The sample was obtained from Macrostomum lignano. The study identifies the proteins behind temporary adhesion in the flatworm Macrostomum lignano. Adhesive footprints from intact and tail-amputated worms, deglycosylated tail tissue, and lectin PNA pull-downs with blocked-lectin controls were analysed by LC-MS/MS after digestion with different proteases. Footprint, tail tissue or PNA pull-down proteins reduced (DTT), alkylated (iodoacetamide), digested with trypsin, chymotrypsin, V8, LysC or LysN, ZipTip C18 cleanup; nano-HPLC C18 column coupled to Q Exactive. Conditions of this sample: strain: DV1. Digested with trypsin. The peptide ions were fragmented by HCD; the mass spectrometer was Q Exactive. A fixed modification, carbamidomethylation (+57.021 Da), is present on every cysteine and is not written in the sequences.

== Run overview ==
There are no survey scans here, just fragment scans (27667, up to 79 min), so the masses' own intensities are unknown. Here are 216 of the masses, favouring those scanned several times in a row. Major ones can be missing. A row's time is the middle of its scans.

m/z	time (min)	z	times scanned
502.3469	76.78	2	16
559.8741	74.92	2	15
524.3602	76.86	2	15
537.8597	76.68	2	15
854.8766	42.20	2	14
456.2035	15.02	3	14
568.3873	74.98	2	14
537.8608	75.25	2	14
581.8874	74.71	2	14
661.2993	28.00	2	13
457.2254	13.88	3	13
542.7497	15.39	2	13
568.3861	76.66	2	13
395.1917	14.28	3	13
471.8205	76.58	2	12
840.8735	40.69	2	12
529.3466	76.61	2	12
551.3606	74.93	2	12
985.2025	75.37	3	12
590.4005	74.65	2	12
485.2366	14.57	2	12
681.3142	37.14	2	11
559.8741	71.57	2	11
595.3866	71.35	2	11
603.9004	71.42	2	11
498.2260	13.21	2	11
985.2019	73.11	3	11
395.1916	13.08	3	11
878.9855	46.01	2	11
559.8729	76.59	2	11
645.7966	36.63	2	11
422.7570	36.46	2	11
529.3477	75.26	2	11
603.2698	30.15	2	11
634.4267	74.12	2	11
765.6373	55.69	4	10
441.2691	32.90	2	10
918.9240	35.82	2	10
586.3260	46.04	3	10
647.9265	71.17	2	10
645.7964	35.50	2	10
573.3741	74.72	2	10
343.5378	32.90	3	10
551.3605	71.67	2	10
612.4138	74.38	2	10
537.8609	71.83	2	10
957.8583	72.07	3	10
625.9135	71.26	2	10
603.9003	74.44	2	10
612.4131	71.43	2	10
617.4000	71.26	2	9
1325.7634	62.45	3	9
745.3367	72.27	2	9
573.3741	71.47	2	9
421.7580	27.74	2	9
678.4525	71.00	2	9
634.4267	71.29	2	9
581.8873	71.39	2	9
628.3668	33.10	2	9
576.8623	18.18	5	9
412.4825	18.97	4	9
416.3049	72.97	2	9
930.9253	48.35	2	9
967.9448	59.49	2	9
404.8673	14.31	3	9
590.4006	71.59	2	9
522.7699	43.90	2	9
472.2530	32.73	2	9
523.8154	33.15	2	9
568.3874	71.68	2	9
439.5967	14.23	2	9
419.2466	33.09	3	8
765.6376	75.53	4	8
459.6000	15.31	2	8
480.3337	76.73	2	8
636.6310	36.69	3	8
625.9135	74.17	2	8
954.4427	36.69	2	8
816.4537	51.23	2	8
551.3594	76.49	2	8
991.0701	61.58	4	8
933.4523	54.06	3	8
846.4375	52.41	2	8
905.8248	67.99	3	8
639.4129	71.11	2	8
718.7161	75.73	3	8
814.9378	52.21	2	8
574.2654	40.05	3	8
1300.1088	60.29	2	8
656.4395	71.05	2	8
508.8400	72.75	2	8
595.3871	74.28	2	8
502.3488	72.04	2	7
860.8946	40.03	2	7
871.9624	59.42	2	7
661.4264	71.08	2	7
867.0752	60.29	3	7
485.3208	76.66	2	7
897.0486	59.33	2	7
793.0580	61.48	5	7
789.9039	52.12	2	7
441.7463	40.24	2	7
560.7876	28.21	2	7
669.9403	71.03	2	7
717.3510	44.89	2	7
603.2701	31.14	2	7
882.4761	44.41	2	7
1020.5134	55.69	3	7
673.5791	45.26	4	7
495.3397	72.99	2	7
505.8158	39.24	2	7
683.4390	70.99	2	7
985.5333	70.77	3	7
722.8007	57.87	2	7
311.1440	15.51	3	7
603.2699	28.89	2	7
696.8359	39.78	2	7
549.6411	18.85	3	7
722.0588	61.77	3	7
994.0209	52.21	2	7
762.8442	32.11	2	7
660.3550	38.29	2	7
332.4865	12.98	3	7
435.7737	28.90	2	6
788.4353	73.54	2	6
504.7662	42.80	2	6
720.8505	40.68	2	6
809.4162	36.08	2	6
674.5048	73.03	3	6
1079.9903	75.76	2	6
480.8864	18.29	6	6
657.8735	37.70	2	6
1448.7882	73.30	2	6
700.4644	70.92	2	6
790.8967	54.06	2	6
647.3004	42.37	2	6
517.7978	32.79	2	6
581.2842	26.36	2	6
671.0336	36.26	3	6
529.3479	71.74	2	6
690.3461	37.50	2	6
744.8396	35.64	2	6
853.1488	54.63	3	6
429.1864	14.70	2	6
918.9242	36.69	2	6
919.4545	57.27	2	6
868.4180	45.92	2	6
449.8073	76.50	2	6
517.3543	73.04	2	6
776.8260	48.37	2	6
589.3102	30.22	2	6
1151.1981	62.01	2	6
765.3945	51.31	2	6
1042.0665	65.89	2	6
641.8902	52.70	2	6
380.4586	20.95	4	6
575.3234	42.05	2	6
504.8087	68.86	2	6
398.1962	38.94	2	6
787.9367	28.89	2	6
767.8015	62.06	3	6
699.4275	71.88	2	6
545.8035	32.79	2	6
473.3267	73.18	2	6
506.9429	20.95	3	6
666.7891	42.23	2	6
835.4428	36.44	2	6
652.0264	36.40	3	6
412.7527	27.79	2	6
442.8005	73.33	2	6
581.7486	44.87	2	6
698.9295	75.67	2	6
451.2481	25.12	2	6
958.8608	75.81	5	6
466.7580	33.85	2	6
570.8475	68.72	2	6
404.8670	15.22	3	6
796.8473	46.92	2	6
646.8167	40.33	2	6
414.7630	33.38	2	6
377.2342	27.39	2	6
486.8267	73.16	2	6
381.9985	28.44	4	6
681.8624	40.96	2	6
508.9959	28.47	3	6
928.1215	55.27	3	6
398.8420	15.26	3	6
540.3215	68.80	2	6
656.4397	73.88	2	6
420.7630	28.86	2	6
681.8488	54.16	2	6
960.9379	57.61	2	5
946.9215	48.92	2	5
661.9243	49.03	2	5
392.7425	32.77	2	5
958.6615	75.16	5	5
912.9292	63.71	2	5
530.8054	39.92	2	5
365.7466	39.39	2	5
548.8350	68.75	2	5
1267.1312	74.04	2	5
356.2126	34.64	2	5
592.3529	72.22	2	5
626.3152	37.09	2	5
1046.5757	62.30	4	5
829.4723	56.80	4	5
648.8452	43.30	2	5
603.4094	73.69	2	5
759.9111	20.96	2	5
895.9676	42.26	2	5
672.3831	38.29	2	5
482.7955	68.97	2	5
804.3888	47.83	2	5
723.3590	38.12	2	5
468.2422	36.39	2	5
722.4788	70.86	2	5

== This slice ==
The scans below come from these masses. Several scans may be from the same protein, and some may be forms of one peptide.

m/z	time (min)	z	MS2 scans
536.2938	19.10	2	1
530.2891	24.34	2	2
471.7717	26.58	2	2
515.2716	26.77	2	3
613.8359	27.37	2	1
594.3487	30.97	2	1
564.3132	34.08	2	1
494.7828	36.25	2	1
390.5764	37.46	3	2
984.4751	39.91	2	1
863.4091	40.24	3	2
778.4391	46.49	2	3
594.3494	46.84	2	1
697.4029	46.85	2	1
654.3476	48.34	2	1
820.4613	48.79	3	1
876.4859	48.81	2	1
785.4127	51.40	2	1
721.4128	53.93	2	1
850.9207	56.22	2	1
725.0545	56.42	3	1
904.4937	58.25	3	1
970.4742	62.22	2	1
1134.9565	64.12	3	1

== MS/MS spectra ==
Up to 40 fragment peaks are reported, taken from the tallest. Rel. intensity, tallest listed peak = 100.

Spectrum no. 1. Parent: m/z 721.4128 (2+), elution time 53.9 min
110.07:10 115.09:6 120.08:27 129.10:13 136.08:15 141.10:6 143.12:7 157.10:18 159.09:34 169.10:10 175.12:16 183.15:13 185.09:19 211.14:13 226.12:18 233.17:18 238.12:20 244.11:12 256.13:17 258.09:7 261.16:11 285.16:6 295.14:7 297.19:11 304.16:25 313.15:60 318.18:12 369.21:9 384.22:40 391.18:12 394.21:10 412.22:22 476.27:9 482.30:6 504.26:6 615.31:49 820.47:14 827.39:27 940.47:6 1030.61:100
Fragment assignments:
- 175.12: y(1) +R
- 820.47: y(8)
- 1030.61: y(10) +PI
- 185.09: b(2) +SP
- 256.13: b(3) +A
- 313.15: b(4) +G
- 412.22: b(5) +V
- 238.12: b(3)-H2O
- 295.14: b(4)-H2O
- 394.21: b(5)-H2O
- 157.10: a(2)
- 285.16: a(4)
- 384.22: a(5)
- 141.10: internal PA-CO
- 169.10: internal PA
- 183.15: internal PI-CO
- 211.14: internal PI
- 226.12: internal PAG
- 233.17: internal IF-CO
- 261.16: internal IF
- 318.18: internal IFG
- 369.21: internal PISA
- 482.30: internal PISAI
- 120.08: immonium F
ID: SPAGVPISAIIFGGR
Conf.: 90%
Close rivals: none
Protein: phosphoenolpyruvate carboxykinase (GTP) (BOX15_Mlig014597g1, A0A267GPT6)

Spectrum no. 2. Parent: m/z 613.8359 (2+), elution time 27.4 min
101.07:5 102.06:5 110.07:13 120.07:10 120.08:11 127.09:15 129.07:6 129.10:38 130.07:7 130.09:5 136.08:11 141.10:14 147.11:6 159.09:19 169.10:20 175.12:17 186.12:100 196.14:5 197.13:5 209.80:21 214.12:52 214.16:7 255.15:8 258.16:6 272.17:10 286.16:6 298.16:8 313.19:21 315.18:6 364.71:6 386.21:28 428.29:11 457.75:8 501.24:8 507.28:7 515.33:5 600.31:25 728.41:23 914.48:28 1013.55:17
Fragment assignments:
- 175.12: y(1) +R
- 272.17: y(2) +P
- 386.21: y(3) +N
- 501.24: y(4) +D
- 600.31: y(5) +V
- 728.41: y(6) +K
- 364.71: y(6)++
- 914.48: y(7) +W
- 457.75: y(7)++
- 1013.55: y(8) +V
- 507.28: y(8)++
- 214.12: b(2) +NV
- 313.19: b(3) +V
- 255.15: y(2)-NH3
- 186.12: a(2)
- 258.16: internal VW-CO
- 286.16: internal VW
- 315.18: internal WK
- 159.09: immonium W
ID: NVVWKVDNPR
Conf.: 99%
Close rivals: none
Protein: TNase-like domain-containing protein (BOX15_Mlig010255g1, A0A267EPY9)

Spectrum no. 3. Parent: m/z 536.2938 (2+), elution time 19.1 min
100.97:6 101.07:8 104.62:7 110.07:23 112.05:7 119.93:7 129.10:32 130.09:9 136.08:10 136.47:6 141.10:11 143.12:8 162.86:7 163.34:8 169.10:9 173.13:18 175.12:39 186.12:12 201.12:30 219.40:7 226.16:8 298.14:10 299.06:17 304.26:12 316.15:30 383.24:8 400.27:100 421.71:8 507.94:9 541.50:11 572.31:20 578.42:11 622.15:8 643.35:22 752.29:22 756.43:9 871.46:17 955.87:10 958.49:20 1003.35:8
Fragment assignments:
- 175.12: y(1) +R
- 400.27: y(3) +PK
- 572.31: y(5) +GD
- 643.35: y(6) +A
- 756.43: y(7) +L
- 871.46: y(8) +D
- 958.49: y(9) +S
- 201.12: b(2) +IS
- 316.15: b(3) +D
- 383.24: y(3)-NH3
- 298.14: b(3)-H2O
- 173.13: a(2)
- 226.16: internal PK
ID: ISDLAGDPKR
Conf.: 99%
Close rivals: none
Protein: TNase-like domain-containing protein (BOX15_Mlig010255g1, A0A267EPY9)

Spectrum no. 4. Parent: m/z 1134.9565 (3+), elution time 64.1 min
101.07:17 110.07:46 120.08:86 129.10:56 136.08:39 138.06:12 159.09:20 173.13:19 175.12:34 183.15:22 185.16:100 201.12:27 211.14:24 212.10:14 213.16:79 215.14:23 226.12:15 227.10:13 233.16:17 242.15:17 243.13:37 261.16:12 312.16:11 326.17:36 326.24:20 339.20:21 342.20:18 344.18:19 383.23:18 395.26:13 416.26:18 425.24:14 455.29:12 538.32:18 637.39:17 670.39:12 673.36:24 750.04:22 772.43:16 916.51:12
Fragment assignments:
- 175.12: y(1) +R
- 416.26: y(4) +GLA
- 673.36: y(6) +QE
- 772.43: y(7) +V
- 213.16: b(2) +LV
- 326.24: b(3) +L
- 455.29: b(4) +E
- 538.32: b(5)-H2O
- 637.39: b(6)-H2O
- 185.16: a(2)
- 242.15: internal GLA
- 326.17: internal LET-H2O
- 342.20: internal VLE
- 344.18: internal LET
- 101.07: immonium Q
- 110.07: immonium H
ID: LVLETVSGQSVVGSVLHTNGNIAEILVQEGLAR
Conf.: 60%
Close rivals: something unlisted, probability 40%
Protein: TNase-like domain-containing protein (BOX15_Mlig010255g1, A0A267EPY9), if the peptide is right

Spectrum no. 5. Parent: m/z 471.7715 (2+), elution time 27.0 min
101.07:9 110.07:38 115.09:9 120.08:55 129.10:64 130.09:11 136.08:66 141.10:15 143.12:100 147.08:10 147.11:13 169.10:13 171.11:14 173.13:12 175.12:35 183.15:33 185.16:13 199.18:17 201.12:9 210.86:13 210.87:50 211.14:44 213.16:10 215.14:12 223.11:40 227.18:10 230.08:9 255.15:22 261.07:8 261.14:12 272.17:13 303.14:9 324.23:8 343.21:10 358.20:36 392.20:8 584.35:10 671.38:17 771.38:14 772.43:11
Fragment assignments:
- 175.12: y(1) +R
- 272.17: y(2) +P
- 343.21: y(3) +A
- 584.35: y(5) +IQ
- 772.43: y(7) +TS
- 171.11: b(2) +GL
- 255.15: y(2)-NH3
- 143.12: a(2)
- 101.07: immonium Q
ID: GLTSIQAPR
Conf.: 99%
Close rivals: none
Protein: TNase-like domain-containing protein (BOX15_Mlig010255g1, A0A267EPY9)

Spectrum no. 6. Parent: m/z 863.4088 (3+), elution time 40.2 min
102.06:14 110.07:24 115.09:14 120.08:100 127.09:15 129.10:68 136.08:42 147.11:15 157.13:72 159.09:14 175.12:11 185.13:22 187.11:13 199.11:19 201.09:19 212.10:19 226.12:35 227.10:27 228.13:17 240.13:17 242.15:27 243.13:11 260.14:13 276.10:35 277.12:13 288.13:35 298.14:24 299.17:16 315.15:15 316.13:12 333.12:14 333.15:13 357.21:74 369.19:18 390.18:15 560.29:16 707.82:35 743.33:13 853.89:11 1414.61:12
Fragment assignments:
- 147.11: y(1) +K
- 560.29: y(5)
- 1414.61: y(13)
- 707.82: y(13)++
- 743.33: y(14)++ +A
- 185.13: b(2) +AI
- 299.17: b(3) +N
- 129.10: y(1)-H2O
- 157.13: a(2)
- 226.12: internal APG
- 228.13: internal GVA
- 298.14: internal PEA
- 102.06: immonium E
- 110.07: immonium H
- 120.08: immonium F
ID: AINPEAGFFGVAPGTCSHTNPNAMK
Conf.: 90%
Close rivals: none
Protein: phosphoenolpyruvate carboxykinase (GTP) (BOX15_Mlig014597g1, A0A267GPT6)

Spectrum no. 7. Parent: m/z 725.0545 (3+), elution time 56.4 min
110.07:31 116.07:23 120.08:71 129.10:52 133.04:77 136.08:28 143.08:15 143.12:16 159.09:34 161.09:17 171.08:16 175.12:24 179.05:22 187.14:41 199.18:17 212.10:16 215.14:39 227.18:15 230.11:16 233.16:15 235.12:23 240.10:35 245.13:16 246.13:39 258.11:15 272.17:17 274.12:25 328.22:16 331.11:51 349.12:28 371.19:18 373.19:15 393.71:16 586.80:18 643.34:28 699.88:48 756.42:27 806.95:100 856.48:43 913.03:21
Fragment assignments:
- 175.12: y(1) +R
- 272.17: y(2) +P
- 393.71: y(6)++
- 586.80: y(10)++
- 643.34: y(11)++ +L
- 699.88: y(12)++ +L
- 756.42: y(13)++ +L
- 806.95: y(14)++ +T
- 856.48: y(15)++ +V
- 913.03: y(16)++ +L
- 349.12: b(3) +STC
- 171.08: b(2)-H2O
- 331.11: b(3)-H2O
- 161.09: a(2)
- 328.22: internal TLL
- 373.19: internal CLV
- 133.04: immonium C(cam)
ID: STCLVTLLLTGVECPRTPR
Conf.: 99%
Close rivals: none
Protein: TNase-like domain-containing protein (BOX15_Mlig010255g1, A0A267EPY9)

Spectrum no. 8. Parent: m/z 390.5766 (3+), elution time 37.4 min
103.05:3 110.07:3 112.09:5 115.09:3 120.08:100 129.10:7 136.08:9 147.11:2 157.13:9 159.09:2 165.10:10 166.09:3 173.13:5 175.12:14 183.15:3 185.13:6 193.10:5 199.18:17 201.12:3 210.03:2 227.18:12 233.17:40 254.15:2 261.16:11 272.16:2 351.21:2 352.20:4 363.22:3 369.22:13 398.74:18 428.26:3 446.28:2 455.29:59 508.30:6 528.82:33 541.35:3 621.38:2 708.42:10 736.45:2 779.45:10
Fragment assignments:
- 175.12: y(1) +R
- 369.22: y(3) +PP
- 363.22: y(6)++ +SIR
- 398.74: y(7)++ +A
- 455.29: y(8)++ +L
- 528.82: y(9)++ +F
- 261.16: b(2) +LF
- 351.21: y(3)-H2O
- 352.20: y(3)-NH3
- 508.30: y(4)-NH3
- 621.38: y(5)-NH3
- 708.42: y(6)-NH3
- 779.45: y(7)-NH3
- 446.28: y(8)-H2O++
- 233.17: a(2)
- 157.13: internal LA-CO
- 173.13: internal SI-CO
- 185.13: internal LA
- 201.12: internal SI
- 254.15: internal LAS-H2O
- 272.16: internal LAS
- 428.26: internal ASIR
- 112.09: immonium R-NH3
- 120.08: immonium F
ID: LFLASIRPPR
Conf.: 99%
Close rivals: none
Protein: TNase-like domain-containing protein (BOX15_Mlig010255g1, A0A267EPY9)

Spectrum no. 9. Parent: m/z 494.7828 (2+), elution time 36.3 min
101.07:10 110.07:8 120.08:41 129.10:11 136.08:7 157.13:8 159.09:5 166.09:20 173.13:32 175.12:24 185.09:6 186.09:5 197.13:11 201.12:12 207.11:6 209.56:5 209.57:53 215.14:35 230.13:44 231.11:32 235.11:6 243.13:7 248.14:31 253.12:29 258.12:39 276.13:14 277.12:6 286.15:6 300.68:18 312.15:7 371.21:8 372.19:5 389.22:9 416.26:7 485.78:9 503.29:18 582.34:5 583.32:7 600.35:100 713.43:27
Fragment assignments:
- 175.12: y(1) +R
- 416.26: y(3) +LQ
- 503.29: y(4) +S
- 600.35: y(5) +P
- 300.68: y(5)++
- 713.43: y(6) +L
- 276.13: b(2) +QF
- 389.22: b(3) +L
- 286.15: y(2)-NH3
- 582.34: y(5)-H2O
- 583.32: y(5)-NH3
- 258.12: b(2)-H2O
- 371.21: b(3)-H2O
- 372.19: b(3)-NH3
- 101.07: a(1)
- 248.14: a(2)
- 485.78: precursor-H2O++
- 173.13: internal SL-CO
- 185.09: internal PS
- 201.12: internal SL
- 120.08: immonium F
ID: QFLPSLQR
Conf.: 99%
Close rivals: none
Protein: TNase-like domain-containing protein (BOX15_Mlig010255g1, A0A267EPY9)

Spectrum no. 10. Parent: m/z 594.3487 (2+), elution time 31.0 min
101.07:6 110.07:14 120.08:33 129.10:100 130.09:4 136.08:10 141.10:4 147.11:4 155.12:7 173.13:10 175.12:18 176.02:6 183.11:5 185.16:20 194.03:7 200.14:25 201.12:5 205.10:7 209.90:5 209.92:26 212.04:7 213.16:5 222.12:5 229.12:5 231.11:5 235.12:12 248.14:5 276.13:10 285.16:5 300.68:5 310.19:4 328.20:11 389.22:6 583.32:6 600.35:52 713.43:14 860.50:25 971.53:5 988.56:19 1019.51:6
Against scan 9, this peptide measures about 199.13 Da heavier. Shared peaks include scan 9's y(1), y(5), y(5)++ and y(6).
Fragment assignments:
- 175.12: y(1) +R
- 600.35: y(5)
- 300.68: y(5)++
- 713.43: y(6) +L
- 860.50: y(7) +F
- 988.56: y(8) +Q
- 200.14: b(2) +AK
- 328.20: b(3) +Q
- 583.32: y(5)-NH3
- 971.53: y(8)-NH3
- 183.11: b(2)-NH3
- 310.19: b(3)-H2O
- 173.13: internal SL-CO
- 201.12: internal SL
- 248.14: internal QF-CO
- 276.13: internal QF
- 389.22: internal QFL
- 101.07: immonium Q
- 120.08: immonium F
ID: AKQFLPSLQR
Conf.: 99%
Close rivals: none
Protein: TNase-like domain-containing protein (BOX15_Mlig010255g1, A0A267EPY9)

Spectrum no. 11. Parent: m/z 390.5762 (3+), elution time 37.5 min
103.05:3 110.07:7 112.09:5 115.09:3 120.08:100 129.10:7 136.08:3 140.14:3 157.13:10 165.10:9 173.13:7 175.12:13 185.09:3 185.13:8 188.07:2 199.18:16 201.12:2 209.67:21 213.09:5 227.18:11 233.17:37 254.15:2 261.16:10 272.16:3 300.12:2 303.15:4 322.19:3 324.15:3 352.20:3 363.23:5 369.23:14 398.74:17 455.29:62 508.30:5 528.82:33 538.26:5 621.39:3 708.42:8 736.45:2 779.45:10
The same precursor as scan 8 and at about the same time. Shared peaks include that scan's b(2), y(1), y(3), y(6)++, y(7)++, y(8)++ and y(9)++.
Fragment assignments:
- 175.12: y(1) +R
- 369.23: y(3) +PP
- 363.23: y(6)++ +SIR
- 398.74: y(7)++ +A
- 455.29: y(8)++ +L
- 528.82: y(9)++ +F
- 261.16: b(2) +LF
- 352.20: y(3)-NH3
- 508.30: y(4)-NH3
- 621.39: y(5)-NH3
- 708.42: y(6)-NH3
- 779.45: y(7)-NH3
- 233.17: a(2)
- 157.13: internal LA-CO
- 173.13: internal SI-CO
- 185.13: internal LA
- 201.12: internal SI
- 254.15: internal LAS-H2O
- 272.16: internal LAS
- 112.09: immonium R-NH3
- 120.08: immonium F
ID: LFLASIRPPR
Conf.: 99%
Close rivals: none
Protein: TNase-like domain-containing protein (BOX15_Mlig010255g1, A0A267EPY9)

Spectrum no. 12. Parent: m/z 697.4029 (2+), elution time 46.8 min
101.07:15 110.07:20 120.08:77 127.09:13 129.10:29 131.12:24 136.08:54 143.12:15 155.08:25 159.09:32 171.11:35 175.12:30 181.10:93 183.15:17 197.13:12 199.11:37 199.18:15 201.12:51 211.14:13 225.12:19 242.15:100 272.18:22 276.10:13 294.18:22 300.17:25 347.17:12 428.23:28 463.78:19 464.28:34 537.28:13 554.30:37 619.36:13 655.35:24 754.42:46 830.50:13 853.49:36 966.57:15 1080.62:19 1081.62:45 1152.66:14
Fragment assignments:
- 175.12: y(1) +R
- 554.30: y(5)
- 655.35: y(6) +T
- 754.42: y(7) +V
- 853.49: y(8) +V
- 966.57: y(9) +L
- 1152.66: y(10) +W
- 242.15: b(2) +LQ
- 428.23: b(3) +W
- 537.28: y(5)-NH3
- 225.12: b(2)-NH3
- 101.07: immonium Q
- 159.09: immonium W
ID: LQWLVVTPPNAR
Conf.: 99%
Close rivals: none
Protein: Ig-like domain-containing protein (A0A1I8IKP9)

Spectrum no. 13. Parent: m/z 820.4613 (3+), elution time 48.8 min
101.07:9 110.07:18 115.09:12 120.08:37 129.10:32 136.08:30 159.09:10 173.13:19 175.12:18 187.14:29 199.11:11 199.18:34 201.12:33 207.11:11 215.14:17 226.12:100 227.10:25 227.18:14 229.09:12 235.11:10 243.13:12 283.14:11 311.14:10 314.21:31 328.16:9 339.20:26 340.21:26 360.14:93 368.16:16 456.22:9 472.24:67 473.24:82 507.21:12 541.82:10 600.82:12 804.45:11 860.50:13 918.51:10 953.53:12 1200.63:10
Fragment assignments:
- 175.12: y(1) +R
- 541.82: y(10)++
- 860.50: y(16)++
- 953.53: y(18)++ +AD
- 227.18: b(2) +II
- 199.18: a(2)
- 101.07: immonium Q
ID: IINNVADIAQLPDSLRAQAPLAR
Conf.: 60%
Close rivals: something unlisted, probability 40%
Protein: TNase-like domain-containing protein (BOX15_Mlig010255g1, A0A267EPY9), if the peptide is right

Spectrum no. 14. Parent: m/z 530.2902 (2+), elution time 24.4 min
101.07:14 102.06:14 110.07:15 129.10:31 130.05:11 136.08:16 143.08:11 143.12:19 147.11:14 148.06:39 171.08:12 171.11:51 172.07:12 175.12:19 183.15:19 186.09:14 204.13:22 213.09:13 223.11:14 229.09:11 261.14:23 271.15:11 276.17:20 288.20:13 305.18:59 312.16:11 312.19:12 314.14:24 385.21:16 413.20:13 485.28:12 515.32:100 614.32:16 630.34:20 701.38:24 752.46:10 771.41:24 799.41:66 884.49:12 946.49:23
Fragment assignments:
- 147.11: y(1) +K
- 204.13: y(2) +G
- 305.18: y(3) +T
- 515.32: y(5) +PI
- 630.34: y(6) +D
- 701.38: y(7) +A
- 946.49: y(10) +GST
- 171.11: b(2) +LG
- 129.10: y(1)-H2O
- 143.12: a(2)
- 312.19: internal PIT
ID: LGSTADPITGK
Conf.: 99%
Close rivals: none
Protein: Cytochrome c oxidase subunit (A0A1I8GM94)

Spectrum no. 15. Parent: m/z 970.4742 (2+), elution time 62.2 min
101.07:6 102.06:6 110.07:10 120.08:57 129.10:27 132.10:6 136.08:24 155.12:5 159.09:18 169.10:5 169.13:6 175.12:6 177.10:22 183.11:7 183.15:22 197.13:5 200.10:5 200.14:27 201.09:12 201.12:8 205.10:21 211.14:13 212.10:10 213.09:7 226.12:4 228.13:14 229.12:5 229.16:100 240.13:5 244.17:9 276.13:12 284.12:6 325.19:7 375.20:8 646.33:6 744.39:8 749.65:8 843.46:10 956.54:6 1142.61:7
Fragment assignments:
- 132.10: y(1) +I
- 229.16: y(2) +P
- 744.39: y(6)
- 843.46: y(7) +V
- 956.54: y(8) +L
- 1142.61: y(9) +W
- 205.10: b(2) +GF
- 276.13: b(3) +A
- 211.14: y(2)-H2O
- 177.10: a(2)
- 201.09: internal AE
- 102.06: immonium E
- 120.08: immonium F
- 136.08: immonium Y
- 159.09: immonium W
ID: GFAETYEWLVRETEPI
Conf.: 99%
Close rivals: none
Protein: Uncharacterized protein (BOX15_Mlig016182g1, A0A267G3M6)

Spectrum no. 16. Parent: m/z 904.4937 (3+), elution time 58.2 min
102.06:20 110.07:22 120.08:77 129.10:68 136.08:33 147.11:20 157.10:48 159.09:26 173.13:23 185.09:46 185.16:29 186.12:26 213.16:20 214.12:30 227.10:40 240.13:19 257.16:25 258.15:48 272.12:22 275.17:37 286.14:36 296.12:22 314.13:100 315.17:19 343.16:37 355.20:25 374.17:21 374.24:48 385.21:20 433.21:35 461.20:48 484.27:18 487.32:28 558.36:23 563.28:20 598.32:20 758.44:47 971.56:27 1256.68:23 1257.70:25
Fragment assignments:
- 147.11: y(1) +K
- 275.17: y(2) +Q
- 374.24: y(3) +V
- 487.32: y(4) +L
- 558.36: y(5) +A
- 758.44: y(7) +AE
- 971.56: y(9) +NV
- 1256.68: y(12) +GEV
- 185.09: b(2) +SP
- 314.13: b(3) +E
- 461.20: b(4) +F
- 129.10: y(1)-H2O
- 257.16: y(2)-H2O
- 258.15: y(2)-NH3
- 296.12: b(3)-H2O
- 563.28: b(11)-H2O++
- 157.10: a(2)
- 286.14: a(3)
- 433.21: a(4)
- 185.16: internal VL-CO
- 186.12: internal VN-CO
- 213.16: internal VL
- 214.12: internal VN
- 227.10: internal PE
- 272.12: internal AEA
- 343.16: internal EVN
- 355.20: internal PEK
- 374.17: internal PEF
- 385.21: internal VGEV
- 102.06: immonium E
- 120.08: immonium F
ID: SPEFPEKVGATVLVGEVNVAEALVQK picked at isotope +1
Conf.: 90%
Close rivals: none
Protein: TNase-like domain-containing protein (BOX15_Mlig010255g1, A0A267EPY9)

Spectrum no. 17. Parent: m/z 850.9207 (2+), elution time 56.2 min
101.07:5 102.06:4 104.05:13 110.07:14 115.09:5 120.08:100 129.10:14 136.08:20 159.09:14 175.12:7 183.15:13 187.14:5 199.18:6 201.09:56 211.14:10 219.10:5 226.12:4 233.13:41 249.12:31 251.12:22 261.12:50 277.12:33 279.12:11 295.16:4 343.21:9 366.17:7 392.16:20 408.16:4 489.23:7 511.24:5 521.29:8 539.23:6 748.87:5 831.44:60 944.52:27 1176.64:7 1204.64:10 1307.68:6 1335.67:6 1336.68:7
Fragment assignments:
- 219.10: y(2) +EA
- 366.17: y(3) +F
- 343.21: b(3) +VSR
- 831.44: b(7)
- 944.52: b(8) +I
- 521.29: b(9)++ +P
- 1204.64: b(10) +Y
- 1335.67: b(11) +M
- 201.09: y(2)-H2O
- 748.87: y(12)-H2O++
- 1176.64: a(10)
- 1307.68: a(11)
- 183.15: internal PL-CO
- 211.14: internal PL
- 233.13: internal PY-CO
- 249.12: internal FE-CO
- 251.12: internal MF-CO
- 261.12: internal PY
- 277.12: internal FE
- 279.12: internal MF
- 392.16: internal PYM
- 408.16: internal MFE
- 489.23: internal PLYD
- 539.23: internal PYMF
- 102.06: immonium E
- 104.05: immonium M
- 120.08: immonium F
- 136.08: immonium Y
- 1336.68: b(11) 13C
ID: VSRPLYDIPYMFEA
Conf.: 99%
Close rivals: none
Protein: TNase-like domain-containing protein (BOX15_Mlig010255g1, A0A267EPY9)

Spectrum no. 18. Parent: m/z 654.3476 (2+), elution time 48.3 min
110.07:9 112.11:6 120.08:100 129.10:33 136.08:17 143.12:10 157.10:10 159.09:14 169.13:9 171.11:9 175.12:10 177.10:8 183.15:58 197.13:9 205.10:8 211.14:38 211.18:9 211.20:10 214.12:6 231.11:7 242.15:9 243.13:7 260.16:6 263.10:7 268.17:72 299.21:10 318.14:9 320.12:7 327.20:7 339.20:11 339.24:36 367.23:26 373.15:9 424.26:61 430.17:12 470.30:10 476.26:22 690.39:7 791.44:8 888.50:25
Fragment assignments:
- 175.12: y(1) +R
- 476.26: y(4) +PFG
- 690.39: y(6) +TL
- 791.44: y(7) +T
- 888.50: y(8) +P
- 157.10: b(2) +VG
- 129.10: a(2)
- 320.12: internal GFD
- 120.08: immonium F
ID: VGFDPTTLPFGR picked at isotope +1
Conf.: 85%
Close rivals: something unlisted, probability 15%
Protein: Uncharacterized protein (BOX15_Mlig016182g1, A0A267G3M6)

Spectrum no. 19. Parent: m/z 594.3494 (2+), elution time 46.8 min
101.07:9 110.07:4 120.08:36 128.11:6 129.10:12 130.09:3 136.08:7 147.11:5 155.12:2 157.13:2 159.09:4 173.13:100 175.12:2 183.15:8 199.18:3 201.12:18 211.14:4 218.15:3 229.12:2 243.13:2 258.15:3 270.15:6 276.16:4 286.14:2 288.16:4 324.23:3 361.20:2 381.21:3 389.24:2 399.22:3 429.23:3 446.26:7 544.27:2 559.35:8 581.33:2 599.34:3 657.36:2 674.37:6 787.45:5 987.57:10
Fragment assignments:
- 147.11: y(1) +K
- 276.16: y(2) +E
- 389.24: y(3) +L
- 446.26: y(4) +G
- 559.35: y(5) +L
- 674.37: y(6) +D
- 787.45: y(7) +I
- 987.57: y(9) +SL
- 201.12: b(2) +TV
- 288.16: b(3) +S
- 129.10: y(1)-H2O
- 130.09: y(1)-NH3
- 258.15: y(2)-H2O
- 429.23: y(4)-NH3
- 270.15: b(3)-H2O
- 173.13: a(2)
- 229.12: internal ID
- 243.13: internal LE
- 286.14: internal DLG
- 399.22: internal IDLG
ID: TVSLIDLGLEK
Conf.: 99%
Close rivals: none
Protein: TNase-like domain-containing protein (BOX15_Mlig010255g1, A0A267EPY9)

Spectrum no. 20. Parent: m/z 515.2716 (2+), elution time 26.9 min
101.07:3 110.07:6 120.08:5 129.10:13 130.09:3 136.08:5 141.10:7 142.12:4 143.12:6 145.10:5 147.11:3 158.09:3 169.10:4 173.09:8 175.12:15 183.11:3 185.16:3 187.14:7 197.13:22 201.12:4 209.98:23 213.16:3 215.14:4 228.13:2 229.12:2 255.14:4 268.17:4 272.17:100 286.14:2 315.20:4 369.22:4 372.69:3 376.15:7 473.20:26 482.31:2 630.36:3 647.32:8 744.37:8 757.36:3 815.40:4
Fragment assignments:
- 175.12: y(1) +R
- 272.17: y(2) +P
- 647.32: y(5) +PYD
- 744.37: y(6) +P
- 372.69: y(6)++
- 815.40: y(7) +A
- 215.14: b(2) +LT
- 158.09: y(1)-NH3
- 255.14: y(2)-NH3
- 197.13: b(2)-H2O
- 268.17: b(3)-H2O
- 187.14: a(2)
- 141.10: internal AP-CO
- 145.10: internal TA-CO
- 169.10: internal AP
- 173.09: internal TA
- 376.15: internal PYD
- 473.20: internal PPYD
- 136.08: immonium Y
ID: LTAPPYDPR
Conf.: 85%
Close rivals: something unlisted, probability 15%
Protein: Cytochrome c oxidase subunit (A0A1I8GM94)

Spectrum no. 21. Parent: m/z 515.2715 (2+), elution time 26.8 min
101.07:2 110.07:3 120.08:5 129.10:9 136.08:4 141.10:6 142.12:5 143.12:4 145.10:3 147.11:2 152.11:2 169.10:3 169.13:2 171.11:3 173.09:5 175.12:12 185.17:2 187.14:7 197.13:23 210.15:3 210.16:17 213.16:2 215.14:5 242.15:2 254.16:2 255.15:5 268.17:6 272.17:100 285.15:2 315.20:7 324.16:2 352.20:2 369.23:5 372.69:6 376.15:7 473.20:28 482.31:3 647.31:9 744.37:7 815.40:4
Same precursor as scan 20 and at about the same time. Recurring here: that scan's b(2), y(1), y(2), y(5), y(6), y(6)++ and y(7).
Fragment assignments:
- 175.12: y(1) +R
- 272.17: y(2) +P
- 647.31: y(5) +PYD
- 324.16: y(5)++
- 744.37: y(6) +P
- 372.69: y(6)++
- 815.40: y(7) +A
- 215.14: b(2) +LT
- 254.16: y(2)-H2O
- 255.15: y(2)-NH3
- 197.13: b(2)-H2O
- 268.17: b(3)-H2O
- 187.14: a(2)
- 141.10: internal AP-CO
- 145.10: internal TA-CO
- 169.10: internal AP
- 173.09: internal TA
- 376.15: internal PYD
- 473.20: internal PPYD
- 136.08: immonium Y
ID: LTAPPYDPR
Conf.: 85%
Close rivals: something unlisted, probability 15%
Protein: Cytochrome c oxidase subunit (A0A1I8GM94)

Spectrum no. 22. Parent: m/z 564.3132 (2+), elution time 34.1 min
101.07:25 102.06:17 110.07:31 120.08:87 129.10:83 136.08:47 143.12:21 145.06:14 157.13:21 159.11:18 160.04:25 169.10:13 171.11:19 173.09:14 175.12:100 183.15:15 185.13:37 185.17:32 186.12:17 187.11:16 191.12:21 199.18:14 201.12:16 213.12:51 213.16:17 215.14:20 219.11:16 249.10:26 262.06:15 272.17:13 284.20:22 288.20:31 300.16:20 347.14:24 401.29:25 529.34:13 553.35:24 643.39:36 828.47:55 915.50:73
Fragment assignments:
- 175.12: y(1) +R
- 288.20: y(2) +L
- 401.29: y(3) +L
- 529.34: y(4) +Q
- 643.39: y(5) +N
- 828.47: y(7) +GQ
- 915.50: y(8) +S
- 213.12: b(2) +[+42.0106]-AV
- 300.16: b(3) +S
- 185.13: a(2)
- 101.07: immonium Q
ID: [+42.0106]-AVSGQNQLLR
Conf.: 99%
Close rivals: none
Protein: TNase-like domain-containing protein (BOX15_Mlig010255g1, A0A267EPY9)

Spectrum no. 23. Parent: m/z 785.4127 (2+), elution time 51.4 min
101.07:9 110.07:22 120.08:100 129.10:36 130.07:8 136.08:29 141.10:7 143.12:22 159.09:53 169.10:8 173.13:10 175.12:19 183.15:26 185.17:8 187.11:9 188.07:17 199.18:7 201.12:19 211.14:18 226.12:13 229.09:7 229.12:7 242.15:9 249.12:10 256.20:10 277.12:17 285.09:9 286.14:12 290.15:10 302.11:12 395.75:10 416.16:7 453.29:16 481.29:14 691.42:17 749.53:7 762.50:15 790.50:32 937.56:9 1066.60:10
Fragment assignments:
- 481.29: b(5)
- 691.42: b(7) +PL
- 790.50: b(8) +V
- 395.75: b(8)++
- 937.56: b(9) +F
- 1066.60: b(10) +E
- 302.11: y(2)-NH3
- 416.16: y(3)-NH3
- 453.29: a(5)
- 762.50: a(8)
- 226.12: internal PAG
- 120.08: immonium F
- 159.09: immonium W
ID: RPAGVPLVFEANNW
Conf.: 80%
Close rivals: something unlisted, probability 20%
Protein: phosphoenolpyruvate carboxykinase (GTP) (BOX15_Mlig014597g1, A0A267GPT6), if the peptide is right

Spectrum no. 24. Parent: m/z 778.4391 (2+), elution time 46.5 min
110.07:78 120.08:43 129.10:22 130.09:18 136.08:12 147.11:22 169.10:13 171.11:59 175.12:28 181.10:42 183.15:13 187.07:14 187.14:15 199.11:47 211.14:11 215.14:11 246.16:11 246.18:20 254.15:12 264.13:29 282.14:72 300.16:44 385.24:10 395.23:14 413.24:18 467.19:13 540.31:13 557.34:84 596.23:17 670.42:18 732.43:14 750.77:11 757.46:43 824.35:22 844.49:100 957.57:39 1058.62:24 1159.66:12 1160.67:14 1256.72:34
Fragment assignments:
- 175.12: y(1) +R
- 246.16: y(2) +A
- 557.34: y(5) +PTI
- 670.42: y(6) +L
- 757.46: y(7) +S
- 844.49: y(8) +S
- 957.57: y(9) +L
- 1058.62: y(10) +T
- 1159.66: y(11) +T
- 1256.72: y(12) +P
- 187.07: b(2) +AD
- 300.16: b(3) +I
- 540.31: y(5)-NH3
- 282.14: b(3)-H2O
- 171.11: internal PT-CO
- 181.10: internal PT-H2O
- 183.15: internal IP-CO
- 187.14: internal TL-CO
- 199.11: internal PT
- 211.14: internal IP
- 215.14: internal TL
- 413.24: internal IPTT
- 1160.67: y(11) 13C
ID: ADIPTTLSSLPTIAR
Conf.: 99%
Close rivals: none
Protein: phosphoenolpyruvate carboxykinase (GTP) (BOX15_Mlig014597g1, A0A267GPT6)

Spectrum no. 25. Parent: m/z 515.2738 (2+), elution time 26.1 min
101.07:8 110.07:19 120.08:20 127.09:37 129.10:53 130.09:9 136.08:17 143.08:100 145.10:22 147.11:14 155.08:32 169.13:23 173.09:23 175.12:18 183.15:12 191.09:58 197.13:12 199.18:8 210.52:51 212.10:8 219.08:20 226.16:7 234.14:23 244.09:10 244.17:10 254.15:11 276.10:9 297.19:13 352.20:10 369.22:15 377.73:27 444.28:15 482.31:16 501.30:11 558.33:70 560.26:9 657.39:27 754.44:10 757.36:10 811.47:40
Fragment assignments:
- 147.11: y(1) +K
- 234.14: y(2) +S
- 444.28: y(4) +PI
- 501.30: y(5) +G
- 558.33: y(6) +G
- 657.39: y(7) +V
- 754.44: y(8) +P
- 377.73: y(8)++
- 811.47: y(9) +G
- 219.08: b(2) +SM
- 276.10: b(3) +G
- 129.10: y(1)-H2O
- 130.09: y(1)-NH3
- 191.09: a(2)
- 212.10: internal GGP
- 254.15: internal GPV
ID: SMGPVGGPISK
Conf.: 99%
Close rivals: none
Protein: phosphoenolpyruvate carboxykinase (GTP) (BOX15_Mlig014597g1, A0A267GPT6)

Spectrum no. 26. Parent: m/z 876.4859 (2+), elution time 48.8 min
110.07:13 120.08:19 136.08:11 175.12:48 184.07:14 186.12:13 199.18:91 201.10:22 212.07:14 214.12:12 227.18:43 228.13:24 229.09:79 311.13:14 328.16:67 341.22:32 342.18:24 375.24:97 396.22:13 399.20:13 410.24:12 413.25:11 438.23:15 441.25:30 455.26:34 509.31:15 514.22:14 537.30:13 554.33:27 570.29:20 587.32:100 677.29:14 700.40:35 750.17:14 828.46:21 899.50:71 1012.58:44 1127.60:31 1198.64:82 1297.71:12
Fragment assignments:
- 175.12: y(1) +R
- 375.24: y(3) +SL
- 587.32: y(5) +PD
- 700.40: y(6) +L
- 828.46: y(7) +Q
- 899.50: y(8) +A
- 1012.58: y(9) +I
- 1127.60: y(10) +D
- 1198.64: y(11) +A
- 1297.71: y(12) +V
- 227.18: b(2) +II
- 341.22: b(3) +N
- 455.26: b(4) +N
- 554.33: b(5) +V
- 570.29: y(5)-NH3
- 441.25: y(8)-H2O++
- 438.23: b(4)-NH3
- 537.30: b(5)-NH3
- 199.18: a(2)
- 186.12: internal NV-CO
- 201.10: internal NN-CO
- 214.12: internal NV
- 228.13: internal IN
- 229.09: internal NN
- 328.16: internal NNV
- 342.18: internal INN
- 399.20: internal NNVA
- 410.24: internal AQLP
ID: IINNVADIAQLPDSLR
Conf.: 99%
Close rivals: none
Protein: TNase-like domain-containing protein (BOX15_Mlig010255g1, A0A267EPY9)

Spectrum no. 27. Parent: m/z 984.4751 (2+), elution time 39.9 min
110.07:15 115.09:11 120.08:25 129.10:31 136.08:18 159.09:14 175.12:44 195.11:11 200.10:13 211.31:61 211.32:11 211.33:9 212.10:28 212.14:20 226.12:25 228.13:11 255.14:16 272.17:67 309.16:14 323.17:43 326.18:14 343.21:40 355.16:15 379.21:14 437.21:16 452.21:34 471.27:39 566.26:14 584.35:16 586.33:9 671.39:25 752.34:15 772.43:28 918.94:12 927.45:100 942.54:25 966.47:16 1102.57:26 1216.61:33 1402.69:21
Against scan 5, this peptide measures about 1025.41 Da heavier. Recurring here: that scan's y(1), y(2), y(3), y(5) and y(7).
Fragment assignments:
- 175.12: y(1) +R
- 272.17: y(2) +P
- 343.21: y(3) +A
- 471.27: y(4) +Q
- 584.35: y(5) +I
- 671.39: y(6) +S
- 772.43: y(7) +T
- 942.54: y(9) +GL
- 1102.57: y(10) +C
- 1216.61: y(11) +N
- 1402.69: y(12) +W
- 927.45: y(16)++
- 212.10: b(3) +GGP
- 309.16: b(4) +P
- 437.21: b(5) +Q
- 566.26: b(6) +E
- 752.34: b(7) +W
- 255.14: y(2)-NH3
- 326.18: y(3)-NH3
- 918.94: y(16)-NH3++
- 195.11: internal PP
- 200.10: internal QA
- 226.12: internal PQ
- 323.17: internal PPQ
- 355.16: internal PQE
- 452.21: internal PPQE
- 159.09: immonium W
ID: GGPPQEWNCGLTSIQAPR
Conf.: 99%
Close rivals: none
Protein: TNase-like domain-containing protein (BOX15_Mlig010255g1, A0A267EPY9)

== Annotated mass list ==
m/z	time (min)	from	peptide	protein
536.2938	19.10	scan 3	ISDLAGDPKR	TNase-like domain-containing protein (A0A267EPY9)
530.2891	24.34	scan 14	LGSTADPITGK	Cytochrome c oxidase subunit (A0A1I8GM94)
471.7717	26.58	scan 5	GLTSIQAPR	TNase-like domain-containing protein (A0A267EPY9)
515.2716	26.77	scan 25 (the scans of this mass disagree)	SMGPVGGPISK	phosphoenolpyruvate carboxykinase (GTP) (A0A267GPT6)
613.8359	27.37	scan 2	NVVWKVDNPR	TNase-like domain-containing protein (A0A267EPY9)
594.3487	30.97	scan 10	AKQFLPSLQR	TNase-like domain-containing protein (A0A267EPY9)
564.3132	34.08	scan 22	[+42.0106]-AVSGQNQLLR	TNase-like domain-containing protein (A0A267EPY9)
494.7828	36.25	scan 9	QFLPSLQR	TNase-like domain-containing protein (A0A267EPY9)
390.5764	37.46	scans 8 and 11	LFLASIRPPR	TNase-like domain-containing protein (A0A267EPY9)
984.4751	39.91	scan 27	GGPPQEWNCGLTSIQAPR	TNase-like domain-containing protein (A0A267EPY9)
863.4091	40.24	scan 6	AINPEAGFFGVAPGTCSHTNPNAMK	phosphoenolpyruvate carboxykinase (GTP) (A0A267GPT6)
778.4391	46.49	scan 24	ADIPTTLSSLPTIAR	phosphoenolpyruvate carboxykinase (GTP) (A0A267GPT6)
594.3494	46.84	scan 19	TVSLIDLGLEK	TNase-like domain-containing protein (A0A267EPY9)
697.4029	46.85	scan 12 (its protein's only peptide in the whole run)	LQWLVVTPPNAR	Ig-like domain-containing protein (A0A1I8IKP9) (rests on one peptide)
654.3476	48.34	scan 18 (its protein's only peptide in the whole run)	VGFDPTTLPFGR picked at isotope +1	Uncharacterized protein (A0A267G3M6) (rests on one peptide)
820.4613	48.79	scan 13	IINNVADIAQLPDSLRAQAPLAR (uncertain)	TNase-like domain-containing protein (A0A267EPY9), if the peptide is right
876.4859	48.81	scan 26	IINNVADIAQLPDSLR	TNase-like domain-containing protein (A0A267EPY9)
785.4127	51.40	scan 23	RPAGVPLVFEANNW (uncertain)	phosphoenolpyruvate carboxykinase (GTP) (A0A267GPT6), if the peptide is right
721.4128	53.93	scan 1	SPAGVPISAIIFGGR	phosphoenolpyruvate carboxykinase (GTP) (A0A267GPT6)
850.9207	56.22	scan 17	VSRPLYDIPYMFEA	TNase-like domain-containing protein (A0A267EPY9)
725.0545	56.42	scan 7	STCLVTLLLTGVECPRTPR	TNase-like domain-containing protein (A0A267EPY9)
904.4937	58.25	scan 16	SPEFPEKVGATVLVGEVNVAEALVQK picked at isotope +1	TNase-like domain-containing protein (A0A267EPY9)
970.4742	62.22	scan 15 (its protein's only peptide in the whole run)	GFAETYEWLVRETEPI	Uncharacterized protein (A0A267G3M6) (rests on one peptide)
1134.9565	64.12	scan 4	LVLETVSGQSVVGSVLHTNGNIAEILVQEGLAR (uncertain)	TNase-like domain-containing protein (A0A267EPY9), if the peptide is right

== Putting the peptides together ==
- Scans 1, 6, 24 and 25: 4 peptides of phosphoenolpyruvate carboxykinase (GTP) (BOX15_Mlig014597g1, A0A267GPT6). These scans cover residues 28-42, 160-170, 341-365 and 438-452 of its 640 residues. Scan 23 may belong here too.
- Scans 2, 3, 5, 7, 8, 9, 10, 11, 16, 17, 19, 22, 26 and 27: 13 peptides of TNase-like domain-containing protein (BOX15_Mlig010255g1, A0A267EPY9). These scans cover residues 2-11, 31-48, 172-181, 411-420, 433-446, 470-495, 542-561, 585-603 and 809-835 of its 956 residues. Scans 4 and 13 may belong here too.
- Scans 14, 20 and 21: 2 peptides of Cytochrome c oxidase subunit (A0A1I8GM94). These scans cover residues 25-44 of its 108 residues.
- Scans 15 and 18: 2 peptides of Uncharacterized protein (BOX15_Mlig016182g1, A0A267G3M6). These scans cover residues 116-127 and 600-615 of its 615 residues.